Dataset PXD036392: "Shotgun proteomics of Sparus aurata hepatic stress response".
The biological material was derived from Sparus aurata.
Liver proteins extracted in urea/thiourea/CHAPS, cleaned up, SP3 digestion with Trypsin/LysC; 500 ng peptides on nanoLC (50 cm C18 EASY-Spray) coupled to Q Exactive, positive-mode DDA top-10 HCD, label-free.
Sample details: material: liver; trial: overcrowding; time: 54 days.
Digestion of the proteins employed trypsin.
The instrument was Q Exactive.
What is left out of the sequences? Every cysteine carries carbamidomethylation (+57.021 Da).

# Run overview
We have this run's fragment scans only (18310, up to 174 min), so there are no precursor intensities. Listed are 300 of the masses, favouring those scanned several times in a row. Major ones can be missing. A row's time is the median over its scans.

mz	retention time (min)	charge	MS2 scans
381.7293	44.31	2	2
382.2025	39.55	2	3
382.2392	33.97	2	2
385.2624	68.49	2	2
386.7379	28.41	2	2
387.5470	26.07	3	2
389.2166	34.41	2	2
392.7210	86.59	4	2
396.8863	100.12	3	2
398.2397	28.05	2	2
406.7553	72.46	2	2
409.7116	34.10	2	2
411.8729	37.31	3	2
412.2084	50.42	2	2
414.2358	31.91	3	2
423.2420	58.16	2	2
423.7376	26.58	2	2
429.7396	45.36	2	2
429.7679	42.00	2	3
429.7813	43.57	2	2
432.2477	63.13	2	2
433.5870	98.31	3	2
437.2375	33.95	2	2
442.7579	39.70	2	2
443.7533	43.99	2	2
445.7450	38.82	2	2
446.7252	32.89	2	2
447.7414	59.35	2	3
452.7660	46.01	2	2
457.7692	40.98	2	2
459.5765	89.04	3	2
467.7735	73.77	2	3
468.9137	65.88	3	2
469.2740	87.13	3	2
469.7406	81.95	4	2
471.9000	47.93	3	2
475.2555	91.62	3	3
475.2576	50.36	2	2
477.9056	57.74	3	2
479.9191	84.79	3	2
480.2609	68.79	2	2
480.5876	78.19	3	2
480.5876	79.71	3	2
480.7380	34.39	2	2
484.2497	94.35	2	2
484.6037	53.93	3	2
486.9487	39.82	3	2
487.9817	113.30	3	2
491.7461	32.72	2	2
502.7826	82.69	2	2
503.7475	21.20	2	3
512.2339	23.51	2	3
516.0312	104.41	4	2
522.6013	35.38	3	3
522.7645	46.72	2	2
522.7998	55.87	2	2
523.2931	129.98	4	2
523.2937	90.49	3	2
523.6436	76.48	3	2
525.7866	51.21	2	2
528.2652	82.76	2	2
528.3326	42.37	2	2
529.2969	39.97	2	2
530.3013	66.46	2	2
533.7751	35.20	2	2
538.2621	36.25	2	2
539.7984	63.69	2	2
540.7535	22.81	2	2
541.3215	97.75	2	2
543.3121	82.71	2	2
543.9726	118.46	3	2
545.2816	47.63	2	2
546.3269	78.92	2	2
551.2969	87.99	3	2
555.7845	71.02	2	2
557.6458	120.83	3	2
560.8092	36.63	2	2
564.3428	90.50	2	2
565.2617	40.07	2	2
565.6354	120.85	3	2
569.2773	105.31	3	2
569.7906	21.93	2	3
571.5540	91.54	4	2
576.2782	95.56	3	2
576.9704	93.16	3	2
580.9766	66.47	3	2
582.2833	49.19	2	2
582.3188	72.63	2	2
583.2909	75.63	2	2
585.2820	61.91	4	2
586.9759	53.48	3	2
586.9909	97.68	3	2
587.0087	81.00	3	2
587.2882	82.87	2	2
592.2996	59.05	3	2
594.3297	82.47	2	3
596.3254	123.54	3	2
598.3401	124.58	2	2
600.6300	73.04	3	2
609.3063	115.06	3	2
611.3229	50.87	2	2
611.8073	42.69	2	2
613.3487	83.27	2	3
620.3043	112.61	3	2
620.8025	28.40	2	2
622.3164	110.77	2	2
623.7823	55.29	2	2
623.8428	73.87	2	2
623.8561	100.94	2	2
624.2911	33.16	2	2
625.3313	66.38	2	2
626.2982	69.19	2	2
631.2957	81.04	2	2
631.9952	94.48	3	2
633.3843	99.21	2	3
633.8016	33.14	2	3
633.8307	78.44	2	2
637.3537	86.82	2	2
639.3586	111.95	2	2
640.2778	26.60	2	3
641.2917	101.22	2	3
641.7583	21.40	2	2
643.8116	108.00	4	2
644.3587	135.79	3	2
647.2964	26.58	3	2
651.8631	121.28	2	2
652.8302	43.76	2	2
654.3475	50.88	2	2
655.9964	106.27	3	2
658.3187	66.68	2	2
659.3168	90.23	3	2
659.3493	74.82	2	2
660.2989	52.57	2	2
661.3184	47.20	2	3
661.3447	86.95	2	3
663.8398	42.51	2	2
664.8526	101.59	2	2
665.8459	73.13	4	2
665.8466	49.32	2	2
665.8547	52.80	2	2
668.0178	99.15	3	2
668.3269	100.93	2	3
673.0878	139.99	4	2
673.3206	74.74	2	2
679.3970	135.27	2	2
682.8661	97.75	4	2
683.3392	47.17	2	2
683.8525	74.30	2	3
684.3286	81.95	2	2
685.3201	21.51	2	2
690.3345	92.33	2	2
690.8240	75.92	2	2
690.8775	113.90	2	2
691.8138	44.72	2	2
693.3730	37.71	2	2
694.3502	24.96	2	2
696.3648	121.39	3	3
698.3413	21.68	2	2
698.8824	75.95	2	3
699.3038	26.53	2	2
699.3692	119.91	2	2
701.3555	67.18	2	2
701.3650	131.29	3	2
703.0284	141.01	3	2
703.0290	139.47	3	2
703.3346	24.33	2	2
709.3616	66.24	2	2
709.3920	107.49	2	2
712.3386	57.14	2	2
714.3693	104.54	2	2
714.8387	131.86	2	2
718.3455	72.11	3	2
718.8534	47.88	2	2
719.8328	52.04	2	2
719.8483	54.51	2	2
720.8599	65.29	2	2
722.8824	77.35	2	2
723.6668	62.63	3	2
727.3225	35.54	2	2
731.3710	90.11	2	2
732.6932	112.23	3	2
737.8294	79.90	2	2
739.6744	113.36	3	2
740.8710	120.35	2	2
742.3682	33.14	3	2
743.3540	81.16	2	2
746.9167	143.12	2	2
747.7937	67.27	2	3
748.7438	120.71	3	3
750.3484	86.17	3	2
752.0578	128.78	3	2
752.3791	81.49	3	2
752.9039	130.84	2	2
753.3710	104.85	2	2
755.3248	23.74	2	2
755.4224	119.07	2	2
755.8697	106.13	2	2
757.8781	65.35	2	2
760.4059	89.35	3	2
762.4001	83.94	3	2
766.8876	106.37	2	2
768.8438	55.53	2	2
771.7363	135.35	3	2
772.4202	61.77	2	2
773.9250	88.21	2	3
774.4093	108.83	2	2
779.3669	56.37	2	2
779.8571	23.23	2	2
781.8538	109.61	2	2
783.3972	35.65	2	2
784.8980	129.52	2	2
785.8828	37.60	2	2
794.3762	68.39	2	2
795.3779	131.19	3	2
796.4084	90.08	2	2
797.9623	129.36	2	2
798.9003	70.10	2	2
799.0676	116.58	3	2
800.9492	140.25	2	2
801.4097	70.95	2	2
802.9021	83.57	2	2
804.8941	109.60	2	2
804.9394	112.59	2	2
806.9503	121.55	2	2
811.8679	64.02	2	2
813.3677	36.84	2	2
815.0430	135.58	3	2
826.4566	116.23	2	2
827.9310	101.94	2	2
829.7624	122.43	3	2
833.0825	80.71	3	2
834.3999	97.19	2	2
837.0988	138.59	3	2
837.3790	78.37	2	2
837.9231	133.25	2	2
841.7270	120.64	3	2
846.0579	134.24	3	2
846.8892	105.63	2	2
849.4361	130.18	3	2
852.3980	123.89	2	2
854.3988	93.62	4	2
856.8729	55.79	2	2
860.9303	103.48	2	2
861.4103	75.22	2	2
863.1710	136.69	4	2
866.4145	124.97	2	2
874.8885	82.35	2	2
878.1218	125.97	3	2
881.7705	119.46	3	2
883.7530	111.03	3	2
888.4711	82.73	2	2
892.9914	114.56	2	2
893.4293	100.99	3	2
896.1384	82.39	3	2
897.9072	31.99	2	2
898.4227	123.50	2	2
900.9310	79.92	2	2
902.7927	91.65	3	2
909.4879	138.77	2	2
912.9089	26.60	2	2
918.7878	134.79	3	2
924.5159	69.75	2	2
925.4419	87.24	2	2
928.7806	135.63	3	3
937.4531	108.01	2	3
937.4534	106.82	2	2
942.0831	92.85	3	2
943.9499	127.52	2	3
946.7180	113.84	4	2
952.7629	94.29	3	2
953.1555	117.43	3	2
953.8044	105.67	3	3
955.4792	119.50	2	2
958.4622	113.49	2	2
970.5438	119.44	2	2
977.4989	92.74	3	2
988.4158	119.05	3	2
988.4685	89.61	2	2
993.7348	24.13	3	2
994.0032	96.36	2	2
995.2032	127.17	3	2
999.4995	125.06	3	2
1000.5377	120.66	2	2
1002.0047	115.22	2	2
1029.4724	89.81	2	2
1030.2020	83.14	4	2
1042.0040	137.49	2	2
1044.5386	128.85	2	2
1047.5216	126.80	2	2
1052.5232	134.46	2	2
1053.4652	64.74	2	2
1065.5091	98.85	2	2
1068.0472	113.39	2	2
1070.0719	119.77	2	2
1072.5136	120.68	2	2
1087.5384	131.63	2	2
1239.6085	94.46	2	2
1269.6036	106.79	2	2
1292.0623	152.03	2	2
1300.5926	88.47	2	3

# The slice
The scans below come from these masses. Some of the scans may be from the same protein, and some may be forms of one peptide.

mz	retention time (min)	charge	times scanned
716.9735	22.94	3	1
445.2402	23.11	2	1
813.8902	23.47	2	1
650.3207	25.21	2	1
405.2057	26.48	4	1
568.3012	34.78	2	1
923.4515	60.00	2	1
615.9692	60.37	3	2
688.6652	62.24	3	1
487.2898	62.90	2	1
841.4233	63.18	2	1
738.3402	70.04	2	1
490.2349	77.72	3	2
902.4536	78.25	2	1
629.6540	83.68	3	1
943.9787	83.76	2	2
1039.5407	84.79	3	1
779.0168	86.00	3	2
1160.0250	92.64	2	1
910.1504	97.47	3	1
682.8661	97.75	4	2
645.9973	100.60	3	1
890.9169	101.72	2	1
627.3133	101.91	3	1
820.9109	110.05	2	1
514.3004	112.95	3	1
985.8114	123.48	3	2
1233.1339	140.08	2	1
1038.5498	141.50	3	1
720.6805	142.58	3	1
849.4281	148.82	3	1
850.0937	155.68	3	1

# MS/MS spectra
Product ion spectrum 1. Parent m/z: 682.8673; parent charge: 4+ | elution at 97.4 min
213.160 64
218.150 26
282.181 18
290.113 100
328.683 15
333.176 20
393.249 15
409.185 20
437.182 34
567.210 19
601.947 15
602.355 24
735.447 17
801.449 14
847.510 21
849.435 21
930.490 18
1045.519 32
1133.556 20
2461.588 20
Fragment annotation: 218.150 [y2 +AK], 333.176 [y3 +D], 602.355 [y6 +AVV], 801.449 [y8 +AQ], 930.490 [y9 +E], 1045.519 [y10 +D], 213.160 [b2 +VL]
Proposed peptides:
- VLVSLLTAGRDESDKVDEAQAVVDAK: 90%
Source protein: a variant or close relative of Annexin (ANXA4, A0A671WMU2)

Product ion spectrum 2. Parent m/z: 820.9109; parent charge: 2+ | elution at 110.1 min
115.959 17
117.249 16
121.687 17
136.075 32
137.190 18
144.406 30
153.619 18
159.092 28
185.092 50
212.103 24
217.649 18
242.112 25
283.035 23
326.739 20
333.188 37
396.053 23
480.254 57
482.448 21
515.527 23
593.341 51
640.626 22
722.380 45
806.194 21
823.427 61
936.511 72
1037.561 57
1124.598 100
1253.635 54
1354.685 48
Fragment annotation: 333.188 [y3 +ASR], 480.254 [y4 +F], 593.341 [y5 +I], 722.380 [y6 +E], 823.427 [y7 +T], 936.511 [y8 +L], 1037.561 [y9 +T], 1124.598 [y10 +S], 1253.635 [y11 +E], 1354.685 [y12 +T]
Proposed peptides:
- GAGTTESTLTEIFASR: 99%
Source protein: Annexin (anxa3b, A0A671W8I4)

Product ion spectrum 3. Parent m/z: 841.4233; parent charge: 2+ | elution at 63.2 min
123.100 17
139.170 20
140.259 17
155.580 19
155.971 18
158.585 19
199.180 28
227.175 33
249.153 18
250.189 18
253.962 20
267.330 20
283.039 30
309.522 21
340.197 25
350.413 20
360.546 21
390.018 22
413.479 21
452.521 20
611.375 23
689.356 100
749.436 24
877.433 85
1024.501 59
Fragment annotation: 689.356 [y7], 877.433 [y9 +ST], 1024.501 [y10 +F], 227.175 [b2 +LL], 199.180 [a2]
Proposed peptides:
- LLESSQFSTPGSSSVR: 90%
Source protein: Exocyst complex component Sec8 (EXOC4, A0A671Z1S1)

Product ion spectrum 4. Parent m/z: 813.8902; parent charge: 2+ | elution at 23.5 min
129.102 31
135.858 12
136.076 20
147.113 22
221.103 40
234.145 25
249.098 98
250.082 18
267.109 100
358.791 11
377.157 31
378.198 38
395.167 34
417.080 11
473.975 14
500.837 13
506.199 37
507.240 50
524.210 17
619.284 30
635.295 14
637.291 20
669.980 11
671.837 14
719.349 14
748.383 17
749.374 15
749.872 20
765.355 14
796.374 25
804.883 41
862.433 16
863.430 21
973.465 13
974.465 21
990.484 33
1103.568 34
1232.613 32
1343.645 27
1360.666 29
Fragment annotation: 147.113 [y1 +K], 234.145 [y2 +S], 378.198 [y4 +SG], 507.240 [y5 +E], 635.295 [y6 +Q], 748.383 [y7 +L], 862.433 [y8 +N], 990.484 [y9 +Q], 1103.568 [y10 +L], 1232.613 [y11 +E], 1360.666 [y12 +Q], 749.374 [y13(2+) +H], 267.109 [b2 +EH], 395.167 [b3 +Q], 524.210 [b4 +E], 637.291 [b5 +L], 765.355 [b6 +Q], 129.102 [y1-18], 973.465 [y9-17], 1343.645 [y12-17], 671.837 [y12-18(2+)], 249.098 [b2-18], 377.157 [b3-18], 506.199 [b4-18], 619.284 [b5-18], 974.465 [b8-18], 804.883 [precursor-18(2+)], 749.872 [y13(2+) iso1]
Proposed peptides:
- EHQELQNLQESGSK: 99%
Source protein: Endoplasmic reticulum transmembrane protein (A0A671XUG3)

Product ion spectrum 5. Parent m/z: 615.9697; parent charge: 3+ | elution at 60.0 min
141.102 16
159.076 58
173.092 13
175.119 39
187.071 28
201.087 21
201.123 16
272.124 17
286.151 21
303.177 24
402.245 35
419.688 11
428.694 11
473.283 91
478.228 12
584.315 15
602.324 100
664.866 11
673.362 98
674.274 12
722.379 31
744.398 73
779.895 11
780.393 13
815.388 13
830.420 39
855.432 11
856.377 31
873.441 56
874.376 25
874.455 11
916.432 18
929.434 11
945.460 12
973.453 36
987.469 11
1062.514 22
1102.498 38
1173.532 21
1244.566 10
Fragment annotation: 175.119 [y1 +R], 303.177 [y2 +Q], 402.245 [y3 +V], 473.283 [y4 +A], 602.324 [y5 +E], 673.362 [y6 +A], 744.398 [y7 +A], 873.441 [y8 +E], 664.866 [y12(2+)], 722.379 [y13(2+) +D], 779.895 [y14(2+) +D], 830.420 [y15(2+) +T], 187.071 [b2 +DA], 674.274 [b6], 973.453 [b9 +VTV], 1102.498 [b10 +E], 1173.532 [b11 +A], 1244.566 [b12 +A], 286.151 [y2-17], 584.315 [y5-18], 855.432 [y8-18], 856.377 [b8-18], 428.694 [b8-18(2+)], 478.228 [b9-18(2+)], 159.076 [a2], 945.460 [a9], 173.092 [internal AT], 201.087 [internal EA], 201.123 [internal VT], 272.124 [internal EAA], 780.393 [y14(2+) iso1]
Proposed peptides:
- DATDDRVTVEAAEAVQR: 99%
Source protein: Isocitrate dehydrogenase [NADP] (IDH1, A0A671YFF8)

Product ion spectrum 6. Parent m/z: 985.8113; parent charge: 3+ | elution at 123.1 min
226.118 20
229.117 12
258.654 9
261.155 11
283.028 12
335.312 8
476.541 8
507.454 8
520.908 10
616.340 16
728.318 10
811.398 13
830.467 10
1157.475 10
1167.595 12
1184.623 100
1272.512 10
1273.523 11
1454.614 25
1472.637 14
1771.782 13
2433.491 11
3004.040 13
Fragment annotation: 261.155 [y2 +NK], 616.340 [y5 +NQI], 830.467 [y7 +TL], 1184.623 [y10 +PQE], 229.117 [b2 +VE], 1157.475 [b11], 1272.512 [b12 +D], 1472.637 [b14 +LS], 1771.782 [b16 +WI], 1167.595 [y10-17], 1454.614 [b14-18], 226.118 [internal PQ], 1273.523 [b12 iso1]
Proposed peptides:
- VEMGTSSHNDVDLSWIPQETLNQINK: 90%
Source protein: Translocon-associated protein subunit alpha (SSR1, A0A671XAV7)

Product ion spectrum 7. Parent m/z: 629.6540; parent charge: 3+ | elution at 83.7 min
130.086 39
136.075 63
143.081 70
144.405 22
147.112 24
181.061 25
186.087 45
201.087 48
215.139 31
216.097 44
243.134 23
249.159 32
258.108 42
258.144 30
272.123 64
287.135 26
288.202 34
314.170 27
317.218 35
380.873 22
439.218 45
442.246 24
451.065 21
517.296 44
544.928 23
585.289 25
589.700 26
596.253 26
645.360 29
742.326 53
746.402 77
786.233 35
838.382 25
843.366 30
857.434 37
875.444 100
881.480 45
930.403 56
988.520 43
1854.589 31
Fragment annotation: 147.112 [y1 +K], 317.218 [y3 +GI], 517.296 [y5 +AE], 645.360 [y6 +Q], 746.402 [y7 +T], 875.444 [y8 +E], 988.520 [y9 +L], 216.097 [b2 +SQ], 287.135 [b3 +A], 130.086 [y1-17], 857.434 [y8-18], 258.108 [internal AEG]
Proposed peptides:
- SQAEGLGQQLETQAEGIK: 99%
Source protein: Apolipoprotein Eb (apoeb, A0A2R2UKZ3)

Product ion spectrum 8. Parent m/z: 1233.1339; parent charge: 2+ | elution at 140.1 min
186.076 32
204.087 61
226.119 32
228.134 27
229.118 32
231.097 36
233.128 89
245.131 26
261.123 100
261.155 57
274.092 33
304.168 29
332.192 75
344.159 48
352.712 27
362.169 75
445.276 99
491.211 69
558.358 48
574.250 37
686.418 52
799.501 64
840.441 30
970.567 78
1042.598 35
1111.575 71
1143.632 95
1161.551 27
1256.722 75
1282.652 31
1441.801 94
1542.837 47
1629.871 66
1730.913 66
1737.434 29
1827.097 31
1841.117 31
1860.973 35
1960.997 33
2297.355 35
Fragment annotation: 261.155 [y2 +NK], 332.192 [y3 +A], 445.276 [y4 +L], 558.358 [y5 +L], 686.418 [y6 +Q], 799.501 [y7 +L], 1042.598 [y9 +QD], 1143.632 [y10 +T], 1256.722 [y11 +L], 1441.801 [y13 +GQ], 1542.837 [y14 +T], 1629.871 [y15 +S], 1730.913 [y16 +T], 1960.997 [y18 +TE], 245.131 [b2 +LM], 229.118 [internal DL], 231.097 [internal TE], 233.128 [internal PY-28], 261.123 [internal PY], 344.159 [internal PYT-18], 362.169 [internal PYT], 491.211 [internal PYTE]
Proposed peptides:
- LMPYTETSTGQLTQDLQLLANK: 99%
Source protein: Apolipoprotein Eb (apoeb, A0A2R2UKZ3)

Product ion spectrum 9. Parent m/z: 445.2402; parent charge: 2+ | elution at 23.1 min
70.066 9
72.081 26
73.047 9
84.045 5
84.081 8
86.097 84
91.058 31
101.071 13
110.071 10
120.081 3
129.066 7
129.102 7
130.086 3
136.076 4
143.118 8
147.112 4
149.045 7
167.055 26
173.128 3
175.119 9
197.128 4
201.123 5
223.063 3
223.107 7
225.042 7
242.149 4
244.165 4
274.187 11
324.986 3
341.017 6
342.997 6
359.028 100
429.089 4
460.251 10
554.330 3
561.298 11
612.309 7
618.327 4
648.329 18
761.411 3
Fragment annotation: 175.119 [y1 +R], 274.187 [y2 +V], 460.251 [y4 +GE], 561.298 [y5 +T], 648.329 [y6 +S], 761.411 [y7 +L], 129.066 [b2 +GA], 242.149 [b3 +L], 101.071 [a2], 72.081 [V immonium], 84.045 [E-18 immonium], 86.097 [L/I immonium]
Proposed peptides:
- GALSTGEVR: 99%
Source protein: Alanine--tRNA ligase (AARS, A0A671VHR4)

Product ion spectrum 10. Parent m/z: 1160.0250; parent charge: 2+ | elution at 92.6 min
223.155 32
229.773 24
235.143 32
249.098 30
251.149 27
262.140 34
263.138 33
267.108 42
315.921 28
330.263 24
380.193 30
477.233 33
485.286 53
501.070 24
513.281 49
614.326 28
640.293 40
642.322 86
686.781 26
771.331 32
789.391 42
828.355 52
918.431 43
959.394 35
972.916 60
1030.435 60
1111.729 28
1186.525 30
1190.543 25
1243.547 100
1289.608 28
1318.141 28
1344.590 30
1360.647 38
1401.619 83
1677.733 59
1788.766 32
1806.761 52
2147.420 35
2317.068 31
Fragment annotation: 262.140 [y2 +DK], 477.233 [y4 +NT], 640.293 [y5 +Y], 771.331 [y6 +M], 828.355 [y7 +G], 959.394 [y8 +M], 1030.435 [y9 +A], 1186.525 [y11 +GV], 1243.547 [y12 +G], 1344.590 [y13 +T], 1401.619 [y14 +G], 1677.733 [y16 +FE], 1806.761 [y17 +E], 263.138 [b2 +YV], 513.281 [b4 +IH], 642.322 [b5 +E], 789.391 [b6 +F], 918.431 [b7 +E], 1190.543 [b11], 1289.608 [b12 +V], 1360.647 [b13 +A], 1788.766 [y17-18], 235.143 [a2], 485.286 [a4], 614.326 [a5], 223.155 [internal IH-28], 249.098 [internal HE-18], 251.149 [internal IH], 267.108 [internal HE], 380.193 [internal IHE]
Proposed peptides:
- YVIHEFEGTGGVAMGMYNTDK: 99%
Source protein: Isocitrate dehydrogenase [NADP] (IDH1, A0A671YFF8)

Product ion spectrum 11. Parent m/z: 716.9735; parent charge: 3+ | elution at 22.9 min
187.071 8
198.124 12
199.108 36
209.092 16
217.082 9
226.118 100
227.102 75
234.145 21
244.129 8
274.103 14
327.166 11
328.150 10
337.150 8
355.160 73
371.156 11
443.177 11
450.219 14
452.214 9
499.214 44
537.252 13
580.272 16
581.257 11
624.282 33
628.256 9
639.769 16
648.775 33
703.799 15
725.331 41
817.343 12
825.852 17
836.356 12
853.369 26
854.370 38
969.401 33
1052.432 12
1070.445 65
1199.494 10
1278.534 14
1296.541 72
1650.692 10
Fragment annotation: 234.145 [y2 +SK], 450.219 [y4 +SE], 537.252 [y5 +S], 624.282 [y6 +S], 725.331 [y7 +T], 854.370 [y8 +E], 969.401 [y9 +D], 1070.445 [y10 +T], 1199.494 [y11 +E], 1296.541 [y12 +P], 648.775 [y12(2+)], 1650.692 [y15 +PEQ], 825.852 [y15(2+)], 274.103 [b3 +SGE], 371.156 [b4 +P], 499.214 [b5 +Q], 853.369 [b8 +PEQ], 1052.432 [y10-18], 639.769 [y12-18(2+)], 703.799 [y13-18(2+)], 817.343 [y15-17(2+)], 187.071 [internal GE], 198.124 [internal PQ-28], 199.108 [internal EP-28], 209.092 [internal EP-18], 217.082 [internal TD], 226.118 [internal PQ], 227.102 [internal EP], 328.150 [internal PET], 337.150 [internal EPQ-18], 355.160 [internal EPQ], 443.177 [internal PETD], 452.214 [internal EPQP], 580.272 [internal PQPEQ], 581.257 [internal PEQPE]
Proposed peptides:
- SGEPQPEQPETDETSSSESK: 99%
Source protein: CAAX prenyl protease (ZMPSTE24, A0A671TXU1)

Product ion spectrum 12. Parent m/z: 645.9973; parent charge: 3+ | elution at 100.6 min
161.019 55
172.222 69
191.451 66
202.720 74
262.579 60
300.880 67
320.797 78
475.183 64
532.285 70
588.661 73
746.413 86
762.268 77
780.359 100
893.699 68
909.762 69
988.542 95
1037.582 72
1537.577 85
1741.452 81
Fragment annotation: 532.285 [y4], 746.413 [y6 +TL], 988.542 [y8 +IE]
Proposed peptides:
- ALTDSFQGQIETLQTQR: 60%
Source protein: C-type lectin domain family 4 member M-like (LOC115566268, A0A671U6R0), if the peptide is right

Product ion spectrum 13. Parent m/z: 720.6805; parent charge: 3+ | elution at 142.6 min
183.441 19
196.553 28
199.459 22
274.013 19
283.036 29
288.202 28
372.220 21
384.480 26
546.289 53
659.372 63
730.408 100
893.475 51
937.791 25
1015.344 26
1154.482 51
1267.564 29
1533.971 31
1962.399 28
Fragment annotation: 288.202 [y2 +LR], 546.289 [y4 +EE], 659.372 [y5 +I], 730.408 [y6 +A], 893.475 [y7 +Y], 1154.482 [b11], 1267.564 [b12 +I]
Proposed peptides:
- GAGDEDHIMLDIYAIEELR: 90%
Source protein: Alanine--tRNA ligase (AARS, A0A671VHR4)

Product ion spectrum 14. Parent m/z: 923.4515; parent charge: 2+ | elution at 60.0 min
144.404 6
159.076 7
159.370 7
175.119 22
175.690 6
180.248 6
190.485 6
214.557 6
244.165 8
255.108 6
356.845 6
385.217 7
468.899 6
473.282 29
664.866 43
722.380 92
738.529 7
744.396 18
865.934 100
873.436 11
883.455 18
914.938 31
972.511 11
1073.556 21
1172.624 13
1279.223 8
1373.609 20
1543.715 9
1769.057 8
Same neutral mass as scan 5, in a different charge state and at about the same time. Recurring here: scan 5's y1, y4, y7, y8, y12(2+) and y13(2+).
Fragment annotation: 175.119 [y1 +R], 473.282 [y4 +AVQ], 744.396 [y7 +AAE], 873.436 [y8 +E], 972.511 [y9 +V], 1073.556 [y10 +T], 1172.624 [y11 +V], 664.866 [y12(2+) +R], 722.380 [y13(2+) +D], 865.934 [y16(2+) +ATD], 1373.609 [b13], 1543.715 [b15 +AV], 385.217 [y3-17], 159.076 [a2], 914.938 [precursor-17(2+)]
Proposed peptides:
- DATDDRVTVEAAEAVQR: 99%
Source protein: Isocitrate dehydrogenase [NADP] (IDH1, A0A671YFF8)

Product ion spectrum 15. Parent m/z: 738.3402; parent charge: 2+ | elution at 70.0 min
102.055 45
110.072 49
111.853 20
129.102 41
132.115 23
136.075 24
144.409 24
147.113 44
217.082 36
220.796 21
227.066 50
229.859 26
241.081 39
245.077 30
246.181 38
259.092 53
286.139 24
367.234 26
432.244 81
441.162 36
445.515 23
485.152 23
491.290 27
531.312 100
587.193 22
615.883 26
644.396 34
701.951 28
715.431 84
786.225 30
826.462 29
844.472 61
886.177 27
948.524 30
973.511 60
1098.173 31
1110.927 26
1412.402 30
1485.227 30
Fragment annotation: 147.113 [y1 +K], 246.181 [y2 +V], 432.244 [y4 +GE], 531.312 [y5 +V], 644.396 [y6 +L], 715.431 [y7 +A], 844.472 [y8 +E], 973.511 [y9 +E], 245.077 [b2 +ED], 129.102 [y1-18], 826.462 [y8-18], 227.066 [b2-18], 485.152 [b4-18], 102.055 [a1], 217.082 [a2], 241.081 [internal EE-18], 259.092 [internal EE], 286.139 [internal VGE]
Proposed peptides:
- EDEEEEALVGEVK: 99%
Source protein: Translocon-associated protein subunit alpha (SSR1, A0A671XAV7)

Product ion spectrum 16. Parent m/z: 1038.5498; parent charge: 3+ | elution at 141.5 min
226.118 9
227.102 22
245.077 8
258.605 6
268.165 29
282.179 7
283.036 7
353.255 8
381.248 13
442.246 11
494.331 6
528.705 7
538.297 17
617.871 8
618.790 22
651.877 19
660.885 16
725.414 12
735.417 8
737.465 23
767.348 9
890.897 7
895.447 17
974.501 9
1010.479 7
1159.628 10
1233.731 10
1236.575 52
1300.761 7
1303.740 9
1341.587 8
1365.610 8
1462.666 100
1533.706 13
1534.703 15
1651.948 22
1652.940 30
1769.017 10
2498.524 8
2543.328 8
Fragment annotation: 538.297 [y4], 895.447 [y7 +LED], 1010.479 [y8 +D], 1236.575 [y10 +PE], 618.790 [y10(2+)], 1365.610 [y11 +E], 1462.666 [y12 +P], 1533.706 [y13 +A], 767.348 [y13(2+)], 268.165 [b3 +PAV], 381.248 [b4 +L], 494.331 [b5 +I], 737.465 [b7 +SR], 1233.731 [b12], 660.885 [b13(2+) +S], 1651.948 [b16 +FLA], 1303.740 [b13-17], 651.877 [b13-18(2+)], 725.414 [b14-18(2+)], 353.255 [a4], 226.118 [internal PQ], 227.102 [internal PE], 245.077 [internal ED], 282.179 [internal LAP], 1534.703 [y13 iso1], 1652.940 [b16 iso1]
Proposed peptides:
- PAVLISRPQTGLSFLAPEPEDLEDLYSR: 90%
Source protein: 26S proteasome regulatory subunit 6B (PSMC4, A0A671Y2M8)

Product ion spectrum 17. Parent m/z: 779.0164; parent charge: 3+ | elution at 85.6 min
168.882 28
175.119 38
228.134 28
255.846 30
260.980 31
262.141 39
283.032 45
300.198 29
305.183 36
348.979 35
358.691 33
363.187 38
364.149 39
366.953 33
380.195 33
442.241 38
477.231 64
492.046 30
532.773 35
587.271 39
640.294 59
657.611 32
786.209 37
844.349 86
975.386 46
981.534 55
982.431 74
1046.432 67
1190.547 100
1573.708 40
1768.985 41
Against scan 10, this peptide measures about 15.99 Da heavier. Shared peaks include that scan's b11, y2, y4 and y5. Shifted by that mass: that scan's y7 to 844.349, y8 to 975.386, y9 to 1046.432.
Fragment annotation: 262.141 [y2 +DK], 363.187 [y3 +T], 477.231 [y4 +N], 640.294 [y5 +Y], 844.349 [y7 +GM[+15.9949]], 975.386 [y8 +M], 1046.432 [y9 +A], 1190.547 [b11], 982.431 [y9-64], 228.134 [internal GVA], 380.195 [internal IHE]
Proposed peptides:
- YVIHEFEGTGGVAMGM[+15.9949]YNTDK: 90%
Source protein: Isocitrate dehydrogenase [NADP] (IDH1, A0A671YFF8)

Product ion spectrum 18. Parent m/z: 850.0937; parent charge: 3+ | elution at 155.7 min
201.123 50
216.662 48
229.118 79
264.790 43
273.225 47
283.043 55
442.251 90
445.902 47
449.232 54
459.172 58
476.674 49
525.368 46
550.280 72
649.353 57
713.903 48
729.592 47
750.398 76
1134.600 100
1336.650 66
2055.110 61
Fragment annotation: 449.232 [y4], 550.280 [y5 +T], 649.353 [y6 +V], 750.398 [y7 +T], 1134.600 [y11], 1336.650 [y13 +DS], 229.118 [b2 +[+42.0106]-SV], 201.123 [a2], 459.172 [internal DDLD]
Proposed peptides:
- [+42.0106]-SVWDDLDLLLDSPSSLTVTSNTK: 90%
Source protein: Annexin (anxa3b, A0A671W8I4)

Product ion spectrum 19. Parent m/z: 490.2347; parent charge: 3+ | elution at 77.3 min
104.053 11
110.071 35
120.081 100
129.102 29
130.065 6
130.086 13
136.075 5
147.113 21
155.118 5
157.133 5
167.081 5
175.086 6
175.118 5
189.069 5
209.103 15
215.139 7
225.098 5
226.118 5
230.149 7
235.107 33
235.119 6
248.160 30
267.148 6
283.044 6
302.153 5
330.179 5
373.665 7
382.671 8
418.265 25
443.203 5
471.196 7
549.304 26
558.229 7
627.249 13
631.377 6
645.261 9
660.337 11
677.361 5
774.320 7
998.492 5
Fragment annotation: 147.113 [y1 +K], 248.160 [y2 +T], 418.265 [y4 +GL], 549.304 [y5 +M], 677.361 [y6 +Q], 998.492 [y9 +SSF], 471.196 [b4], 558.229 [b5 +S], 645.261 [b6 +S], 129.102 [y1-18], 130.086 [y1-17], 230.149 [y2-18], 660.337 [y6-17], 330.179 [y6-18(2+)], 627.249 [b6-18], 774.320 [b7-18], 235.107 [a2], 443.203 [a4], 189.069 [internal MG], 209.103 [internal AH], 215.139 [internal LT], 225.098 [internal HS], 302.153 [internal MGL], 104.053 [M immonium], 110.071 [H immonium], 120.081 [F immonium]
Proposed peptides:
- DFAHSSFQMGLTK: 99%
Source protein: Isocitrate dehydrogenase [NADP] (IDH1, A0A671YFF8)

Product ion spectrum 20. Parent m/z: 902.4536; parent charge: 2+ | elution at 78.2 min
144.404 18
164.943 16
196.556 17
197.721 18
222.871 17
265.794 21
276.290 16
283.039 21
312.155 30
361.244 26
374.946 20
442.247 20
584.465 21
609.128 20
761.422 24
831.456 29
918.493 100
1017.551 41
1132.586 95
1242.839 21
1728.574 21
Fragment annotation: 361.244 [y3 +LTK], 831.456 [y8], 918.493 [y9 +S], 1017.551 [y10 +V], 1132.586 [y11 +D], 312.155 [b3-18]
Proposed peptides:
- LSEENVDVSAGNDILTK: 90%
Source protein: RAB11 binding and LisH domain, coiled-coil and HEAT repeat containing (RELCH, A0A671VVC9)

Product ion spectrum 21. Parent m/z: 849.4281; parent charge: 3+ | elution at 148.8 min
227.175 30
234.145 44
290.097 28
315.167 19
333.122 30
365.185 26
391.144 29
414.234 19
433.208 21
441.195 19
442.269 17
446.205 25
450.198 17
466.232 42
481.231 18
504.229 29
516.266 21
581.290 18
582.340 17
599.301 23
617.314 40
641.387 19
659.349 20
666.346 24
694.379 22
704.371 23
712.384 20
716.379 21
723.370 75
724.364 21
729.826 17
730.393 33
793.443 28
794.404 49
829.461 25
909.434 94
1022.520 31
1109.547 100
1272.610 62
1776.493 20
Fragment annotation: 234.145 [y2 +SK], 365.185 [y3 +M], 466.232 [y4 +T], 666.346 [y6 +SL], 723.370 [y7 +G], 794.404 [y8 +A], 909.434 [y9 +D], 1022.520 [y10 +L], 1109.547 [y11 +S], 1272.610 [y12 +Y], 391.144 [b4], 504.229 [b5 +L], 617.314 [b6 +L], 730.393 [b7 +L], 829.461 [b8 +V], 599.301 [b6-18], 712.384 [b7-18], 227.175 [internal LL], 290.097 [internal SSD], 315.167 [internal SNL], 333.122 [internal MSN], 433.208 [internal SLTM], 446.205 [internal MSNL]
Proposed peptides:
- TSSDLLLVMSNLYSLDAGSLTMSK: 99%
Source protein: UTP--glucose-1-phosphate uridylyltransferase (UGP2, A0A671WT44)

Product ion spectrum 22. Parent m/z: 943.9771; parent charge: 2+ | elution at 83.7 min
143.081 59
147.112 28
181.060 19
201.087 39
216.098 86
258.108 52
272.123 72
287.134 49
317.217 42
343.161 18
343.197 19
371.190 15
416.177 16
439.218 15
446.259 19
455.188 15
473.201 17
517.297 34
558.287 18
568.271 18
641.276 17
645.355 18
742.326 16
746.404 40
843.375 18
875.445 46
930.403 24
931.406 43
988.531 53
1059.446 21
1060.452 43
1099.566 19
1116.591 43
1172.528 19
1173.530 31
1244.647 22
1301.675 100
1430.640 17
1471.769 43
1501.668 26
The same neutral mass as scan 7, in a different charge state and at about the same time. Recurring here: scan 7's b3, y1, y3, y5, y6, y7, y8 and y9.
Fragment annotation: 147.112 [y1 +K], 317.217 [y3 +GI], 446.259 [y4 +E], 517.297 [y5 +A], 645.355 [y6 +Q], 746.404 [y7 +T], 875.445 [y8 +E], 988.531 [y9 +L], 1116.591 [y10 +Q], 1244.647 [y11 +Q], 1301.675 [y12 +G], 1471.769 [y14 +GL], 216.098 [b2 +SQ], 287.134 [b3 +A], 416.177 [b4 +E], 473.201 [b5 +G], 1099.566 [y10-17], 455.188 [b5-18], 568.271 [b6-18], 201.087 [internal AE], 258.108 [internal AEG], 371.190 [internal QLE]
Proposed peptides:
- SQAEGLGQQLETQAEGIK: 99%
Source protein: Apolipoprotein Eb (apoeb, A0A2R2UKZ3)
Another precursor seems to contribute: AAEIAEQLESTTSDYEK (2+, m/z 942.94): 143.081 [b2], 272.123 [b3], 439.218 [y3], 641.276 [y5], 742.326 [y6], 843.375 [y7], 930.403 [y8], 1059.446 [y9], 1172.528 [y10]

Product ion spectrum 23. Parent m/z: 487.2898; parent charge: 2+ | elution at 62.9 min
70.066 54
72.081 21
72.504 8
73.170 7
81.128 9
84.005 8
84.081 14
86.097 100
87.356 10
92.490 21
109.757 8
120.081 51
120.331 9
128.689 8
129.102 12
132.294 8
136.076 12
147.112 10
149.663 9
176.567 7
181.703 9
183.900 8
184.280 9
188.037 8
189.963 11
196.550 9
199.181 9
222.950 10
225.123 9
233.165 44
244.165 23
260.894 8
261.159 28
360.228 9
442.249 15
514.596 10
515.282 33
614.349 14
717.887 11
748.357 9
Fragment annotation: 147.112 [y1 +K], 244.165 [y2 +P], 515.282 [y5 +PSS], 614.349 [y6 +V], 261.159 [b2 +LF], 360.228 [b3 +V], 129.102 [y1-18], 233.165 [a2], 70.066 [P immonium], 72.081 [V immonium], 84.081 [K-17 immonium], 86.097 [L/I immonium], 120.081 [F immonium]
Proposed peptides:
- LFVVPSSPK: 99%
Source protein: 5'-3' exonuclease PLD3 (PLD3, A0A671V894)

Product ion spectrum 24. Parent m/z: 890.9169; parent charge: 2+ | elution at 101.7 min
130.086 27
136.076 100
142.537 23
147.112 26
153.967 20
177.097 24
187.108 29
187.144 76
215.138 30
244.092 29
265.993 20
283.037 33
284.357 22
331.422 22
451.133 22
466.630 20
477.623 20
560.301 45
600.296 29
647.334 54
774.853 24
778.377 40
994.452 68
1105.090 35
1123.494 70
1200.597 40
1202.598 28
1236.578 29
Fragment annotation: 147.112 [y1 +K], 560.301 [y5], 647.334 [y6 +S], 778.377 [y7 +M], 994.452 [y9 +SE], 1123.494 [y10 +E], 1236.578 [y11 +I], 215.138 [b2 +TL], 130.086 [y1-17], 774.853 [y14-18(2+)], 187.144 [a2], 244.092 [internal QD]
Proposed peptides:
- TLQDSIESEMSGNLEK: 99%
Source protein: Annexin (anxa3b, A0A671W8I4)

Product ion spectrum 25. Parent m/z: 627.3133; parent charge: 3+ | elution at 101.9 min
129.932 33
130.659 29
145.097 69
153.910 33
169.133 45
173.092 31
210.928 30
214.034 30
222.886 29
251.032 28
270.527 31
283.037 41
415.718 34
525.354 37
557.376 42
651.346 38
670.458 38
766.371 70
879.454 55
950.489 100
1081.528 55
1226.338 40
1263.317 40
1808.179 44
Fragment annotation: 651.346 [y5], 766.371 [y6 +D], 879.454 [y7 +L], 950.489 [y8 +A]
Proposed peptides:
- EIVTDKEDALDFKNDK: 90%
Source protein: Cyclin dependent kinase 13 (cdk13, A0A671WGR5)

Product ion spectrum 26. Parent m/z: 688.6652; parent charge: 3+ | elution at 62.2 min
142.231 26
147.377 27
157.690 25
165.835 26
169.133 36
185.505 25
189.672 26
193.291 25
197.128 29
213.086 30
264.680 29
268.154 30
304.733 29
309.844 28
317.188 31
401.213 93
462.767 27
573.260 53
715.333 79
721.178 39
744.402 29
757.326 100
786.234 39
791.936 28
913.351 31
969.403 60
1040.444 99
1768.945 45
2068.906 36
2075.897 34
Fragment annotation: 401.213 [y3 +PER], 573.260 [y5 +GD], 715.333 [y7 +AA], 757.326 [b7], 969.403 [b9 +PD], 1040.444 [b10 +A]
Proposed peptides:
- RGMEPADPDAPVLAAGDPER: 90%
Source protein: Uncharacterized oxidoreductase YjmC-like (LOC115587339, A0A671UD72)

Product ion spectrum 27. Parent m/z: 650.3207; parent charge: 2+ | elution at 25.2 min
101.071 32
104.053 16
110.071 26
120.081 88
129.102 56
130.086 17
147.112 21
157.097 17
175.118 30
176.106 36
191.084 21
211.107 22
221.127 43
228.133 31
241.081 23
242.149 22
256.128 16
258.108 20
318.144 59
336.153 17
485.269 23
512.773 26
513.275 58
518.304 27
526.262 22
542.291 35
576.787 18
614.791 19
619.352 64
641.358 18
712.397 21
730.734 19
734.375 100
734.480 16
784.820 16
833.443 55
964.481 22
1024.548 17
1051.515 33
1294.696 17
Fragment annotation: 175.118 [y1 +R], 518.304 [y4 +TNK], 619.352 [y5 +T], 734.375 [y6 +D], 833.443 [y7 +V], 964.481 [y8 +M], 1051.515 [y9 +S], 526.262 [y9(2+)], 576.787 [y10(2+) +T], 336.153 [b3 +FTS], 318.144 [b3-18], 221.127 [a2], 104.053 [M immonium], 120.081 [F immonium]
Proposed peptides:
- FTSMVDTTNKR: 99%
Source protein: Uncharacterized protein (LOC115574503, A0A671X3S2)
Another precursor seems to contribute: SSVPSQAVGPGPSK (2+, m/z 649.34): 147.112 [y1], 485.269 [y5], 542.291 [y6], 641.358 [y7], 712.397 [y8]

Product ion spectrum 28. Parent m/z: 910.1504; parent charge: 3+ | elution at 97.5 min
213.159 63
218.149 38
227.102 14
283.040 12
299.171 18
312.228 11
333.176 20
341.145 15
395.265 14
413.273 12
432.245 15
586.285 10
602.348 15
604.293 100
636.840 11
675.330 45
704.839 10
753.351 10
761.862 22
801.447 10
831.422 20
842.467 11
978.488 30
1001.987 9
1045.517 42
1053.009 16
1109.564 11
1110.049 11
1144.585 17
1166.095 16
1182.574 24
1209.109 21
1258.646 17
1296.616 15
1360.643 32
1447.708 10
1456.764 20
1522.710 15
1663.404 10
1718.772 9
Same neutral mass as scan 1, in a different charge state and at about the same time. The peaks in common include that scan's b2, y2, y3, y6, y8 and y10.
Fragment annotation: 218.149 [y2 +AK], 333.176 [y3 +D], 432.245 [y4 +V], 602.348 [y6 +AV], 801.447 [y8 +AQ], 1045.517 [y10 +DE], 1144.585 [y11 +V], 636.840 [y12(2+) +K], 1001.987 [y19(2+)], 1209.109 [y23(2+)], 1258.646 [y24(2+) +V], 213.159 [b2 +VL], 312.228 [b3 +V], 1456.764 [b14], 842.467 [b16(2+) +KV], 413.273 [internal LVSL]
Proposed peptides:
- VLVSLLTAGRDESDKVDEAQAVVDAK: 90%
Source protein: a variant or close relative of Annexin (ANXA4, A0A671WMU2)
Another precursor seems to contribute: AINPENGFFGVAPGTSDK (2+, m/z 910.94): 299.171 [b3], 604.293 [y6], 675.330 [y7], 831.422 [y9], 978.488 [y10], 1182.574 [y12], 1296.616 [y13], 1522.710 [y15]

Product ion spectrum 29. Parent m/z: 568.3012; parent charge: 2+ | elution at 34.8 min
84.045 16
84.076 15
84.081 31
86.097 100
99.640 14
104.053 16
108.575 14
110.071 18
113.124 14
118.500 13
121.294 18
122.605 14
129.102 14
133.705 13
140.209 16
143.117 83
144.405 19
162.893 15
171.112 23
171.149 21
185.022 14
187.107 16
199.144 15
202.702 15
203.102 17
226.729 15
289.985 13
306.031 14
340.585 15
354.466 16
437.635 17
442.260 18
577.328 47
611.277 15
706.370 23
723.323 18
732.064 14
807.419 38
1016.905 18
Fragment annotation: 577.328 [y5], 706.370 [y6 +E], 807.419 [y7 +T], 171.112 [b2 +GL], 143.117 [a2], 84.045 [E-18 immonium], 86.097 [L/I immonium]
Proposed peptides:
- GLGTTESTLTR: 90%
Source protein: Annexin (anxa3b, A0A671W8I4)

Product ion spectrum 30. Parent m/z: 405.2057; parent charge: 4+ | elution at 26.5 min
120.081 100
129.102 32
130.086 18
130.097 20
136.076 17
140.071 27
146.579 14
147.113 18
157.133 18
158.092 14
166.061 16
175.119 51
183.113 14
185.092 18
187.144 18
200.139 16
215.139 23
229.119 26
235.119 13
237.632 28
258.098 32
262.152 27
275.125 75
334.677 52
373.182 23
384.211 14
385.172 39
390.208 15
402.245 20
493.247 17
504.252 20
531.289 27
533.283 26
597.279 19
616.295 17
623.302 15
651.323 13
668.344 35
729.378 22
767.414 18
Fragment annotation: 175.119 [y1 +R], 262.152 [y2 +S], 390.208 [y3 +Q], 504.252 [y4 +N], 651.323 [y5 +F], 275.125 [b2 +HH], 616.295 [b5 +QVN], 729.378 [b6 +I], 158.092 [y1-17], 373.182 [y3-17], 493.247 [y8-17(2+)], 385.172 [b3-18], 120.081 [F immonium]
Proposed peptides:
- HHQVNIHTFNQSR: 99%
Source protein: UTP--glucose-1-phosphate uridylyltransferase (UGP2, A0A671WT44)
Another precursor seems to contribute: ETSMVHELNR (3+, m/z 405.86): 402.245 [y3], 531.289 [y4], 668.344 [y5], 767.414 [y6]

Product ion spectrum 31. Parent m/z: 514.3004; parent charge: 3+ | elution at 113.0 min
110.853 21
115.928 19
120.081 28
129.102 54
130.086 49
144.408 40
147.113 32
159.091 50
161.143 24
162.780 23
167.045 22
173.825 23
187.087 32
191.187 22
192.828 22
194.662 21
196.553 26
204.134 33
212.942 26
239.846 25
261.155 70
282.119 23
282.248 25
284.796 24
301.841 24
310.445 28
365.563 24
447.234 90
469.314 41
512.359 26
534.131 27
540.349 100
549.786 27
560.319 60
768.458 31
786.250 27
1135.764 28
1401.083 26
Fragment annotation: 147.113 [y1 +K], 204.134 [y2 +G], 261.155 [y3 +G], 447.234 [y4 +W], 560.319 [y5 +L], 469.314 [b5], 540.349 [b6 +A], 768.458 [b8 +ID], 129.102 [y1-18], 130.086 [y1-17], 159.091 [W immonium]
Proposed peptides:
- KGGLIAIDNVLWGGK: 99%
Source protein: Catechol-O-methyltransferase domain containing 1 (COMTD1, A0A671WL19)

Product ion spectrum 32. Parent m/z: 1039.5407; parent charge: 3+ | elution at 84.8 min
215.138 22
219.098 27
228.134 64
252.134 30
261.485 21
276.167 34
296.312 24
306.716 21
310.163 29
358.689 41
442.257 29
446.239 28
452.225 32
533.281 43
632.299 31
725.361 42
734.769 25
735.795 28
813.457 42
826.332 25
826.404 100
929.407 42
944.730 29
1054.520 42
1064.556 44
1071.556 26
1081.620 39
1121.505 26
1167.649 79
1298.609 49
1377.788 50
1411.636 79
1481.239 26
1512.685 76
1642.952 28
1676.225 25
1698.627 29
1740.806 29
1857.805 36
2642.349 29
Fragment annotation: 452.225 [y4], 725.361 [y7 +ATT], 826.404 [y8 +T], 1054.520 [y10 +DI], 1411.636 [y13 +NNE], 1512.685 [y14 +T], 228.134 [b2 +VQ], 442.257 [b4 +LT], 813.457 [b7 +QSR], 1167.649 [b11], 1377.788 [b13 +PI], 215.138 [internal LT]
Proposed peptides:
- VQLTQSRPVASPIQVTNNEDITATTGYGR: 90%
Source protein: Complement component 5 (c5, A0A671TKG8)

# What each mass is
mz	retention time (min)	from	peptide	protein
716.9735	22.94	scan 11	SGEPQPEQPETDETSSSESK	ZMPSTE24
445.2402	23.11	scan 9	GALSTGEVR	AARS
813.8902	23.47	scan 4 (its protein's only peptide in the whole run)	EHQELQNLQESGSK	Endoplasmic reticulum transmembrane protein (A0A671XUG3) (rests on one peptide)
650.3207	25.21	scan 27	FTSMVDTTNKR	Uncharacterized protein (A0A671X3S2)
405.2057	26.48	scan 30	HHQVNIHTFNQSR	UGP2
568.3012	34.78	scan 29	GLGTTESTLTR	anxa3b
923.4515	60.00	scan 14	DATDDRVTVEAAEAVQR	IDH1
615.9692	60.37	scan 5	DATDDRVTVEAAEAVQR	IDH1
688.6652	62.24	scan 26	RGMEPADPDAPVLAAGDPER	Uncharacterized oxidoreductase YjmC-like (A0A671UD72)
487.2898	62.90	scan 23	LFVVPSSPK	PLD3
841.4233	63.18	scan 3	LLESSQFSTPGSSSVR	EXOC4
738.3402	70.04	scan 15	EDEEEEALVGEVK	SSR1
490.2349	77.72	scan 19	DFAHSSFQMGLTK	IDH1
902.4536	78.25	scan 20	LSEENVDVSAGNDILTK	RELCH
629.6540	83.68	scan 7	SQAEGLGQQLETQAEGIK	apoeb
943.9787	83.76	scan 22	SQAEGLGQQLETQAEGIK	apoeb
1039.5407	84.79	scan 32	VQLTQSRPVASPIQVTNNEDITATTGYGR	Complement component 5 (A0A671TKG8)
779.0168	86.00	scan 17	YVIHEFEGTGGVAMGM[+15.9949]YNTDK	IDH1
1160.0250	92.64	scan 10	YVIHEFEGTGGVAMGMYNTDK	IDH1
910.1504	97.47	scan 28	VLVSLLTAGRDESDKVDEAQAVVDAK	a variant or close relative of ANXA4
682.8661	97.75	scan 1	VLVSLLTAGRDESDKVDEAQAVVDAK	a variant or close relative of ANXA4
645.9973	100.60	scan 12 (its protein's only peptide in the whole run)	ALTDSFQGQIETLQTQR (uncertain)	C-type lectin domain family 4 member M-like (A0A671U6R0), if the peptide is right (rests on one peptide)
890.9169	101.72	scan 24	TLQDSIESEMSGNLEK	anxa3b
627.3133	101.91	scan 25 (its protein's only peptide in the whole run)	EIVTDKEDALDFKNDK	cdk13 (rests on one peptide)
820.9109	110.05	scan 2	GAGTTESTLTEIFASR	anxa3b
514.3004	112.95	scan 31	KGGLIAIDNVLWGGK	COMTD1
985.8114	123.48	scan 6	VEMGTSSHNDVDLSWIPQETLNQINK	SSR1
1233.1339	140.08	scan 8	LMPYTETSTGQLTQDLQLLANK	apoeb
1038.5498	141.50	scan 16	PAVLISRPQTGLSFLAPEPEDLEDLYSR	PSMC4
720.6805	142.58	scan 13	GAGDEDHIMLDIYAIEELR	AARS
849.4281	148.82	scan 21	TSSDLLLVMSNLYSLDAGSLTMSK	UGP2
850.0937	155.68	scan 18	[+42.0106]-SVWDDLDLLLDSPSSLTVTSNTK	anxa3b

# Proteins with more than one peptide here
- Scans 2, 18, 24 and 29: 4 peptides of Annexin (anxa3b, A0A671W8I4). These scans cover residues 2-24, 120-135, 238-253 and 279-289 of its 338 residues.
- Scans 5, 10, 14, 17 and 19: 3 peptides of Isocitrate dehydrogenase [NADP] (IDH1, A0A671YFF8). These scans cover residues 56-72, 172-192 and 196-208 of its 420 residues.
- Scans 6 and 15: 2 peptides of Translocon-associated protein subunit alpha (SSR1, A0A671XAV7). These scans cover residues 82-94 and 257-282 of its 302 residues.
- Scans 7, 8 and 22: 2 peptides of Apolipoprotein Eb (apoeb, A0A2R2UKZ3). These scans cover residues 87-108 and 210-227 of its 276 residues.
- Scans 9 and 13: 2 peptides of Alanine--tRNA ligase (AARS, A0A671VHR4). These scans cover residues 464-482 and 650-658 of its 974 residues.
- Scans 21 and 30: 2 peptides of UTP--glucose-1-phosphate uridylyltransferase (UGP2, A0A671WT44). These scans cover residues 178-190 and 395-418 of its 506 residues.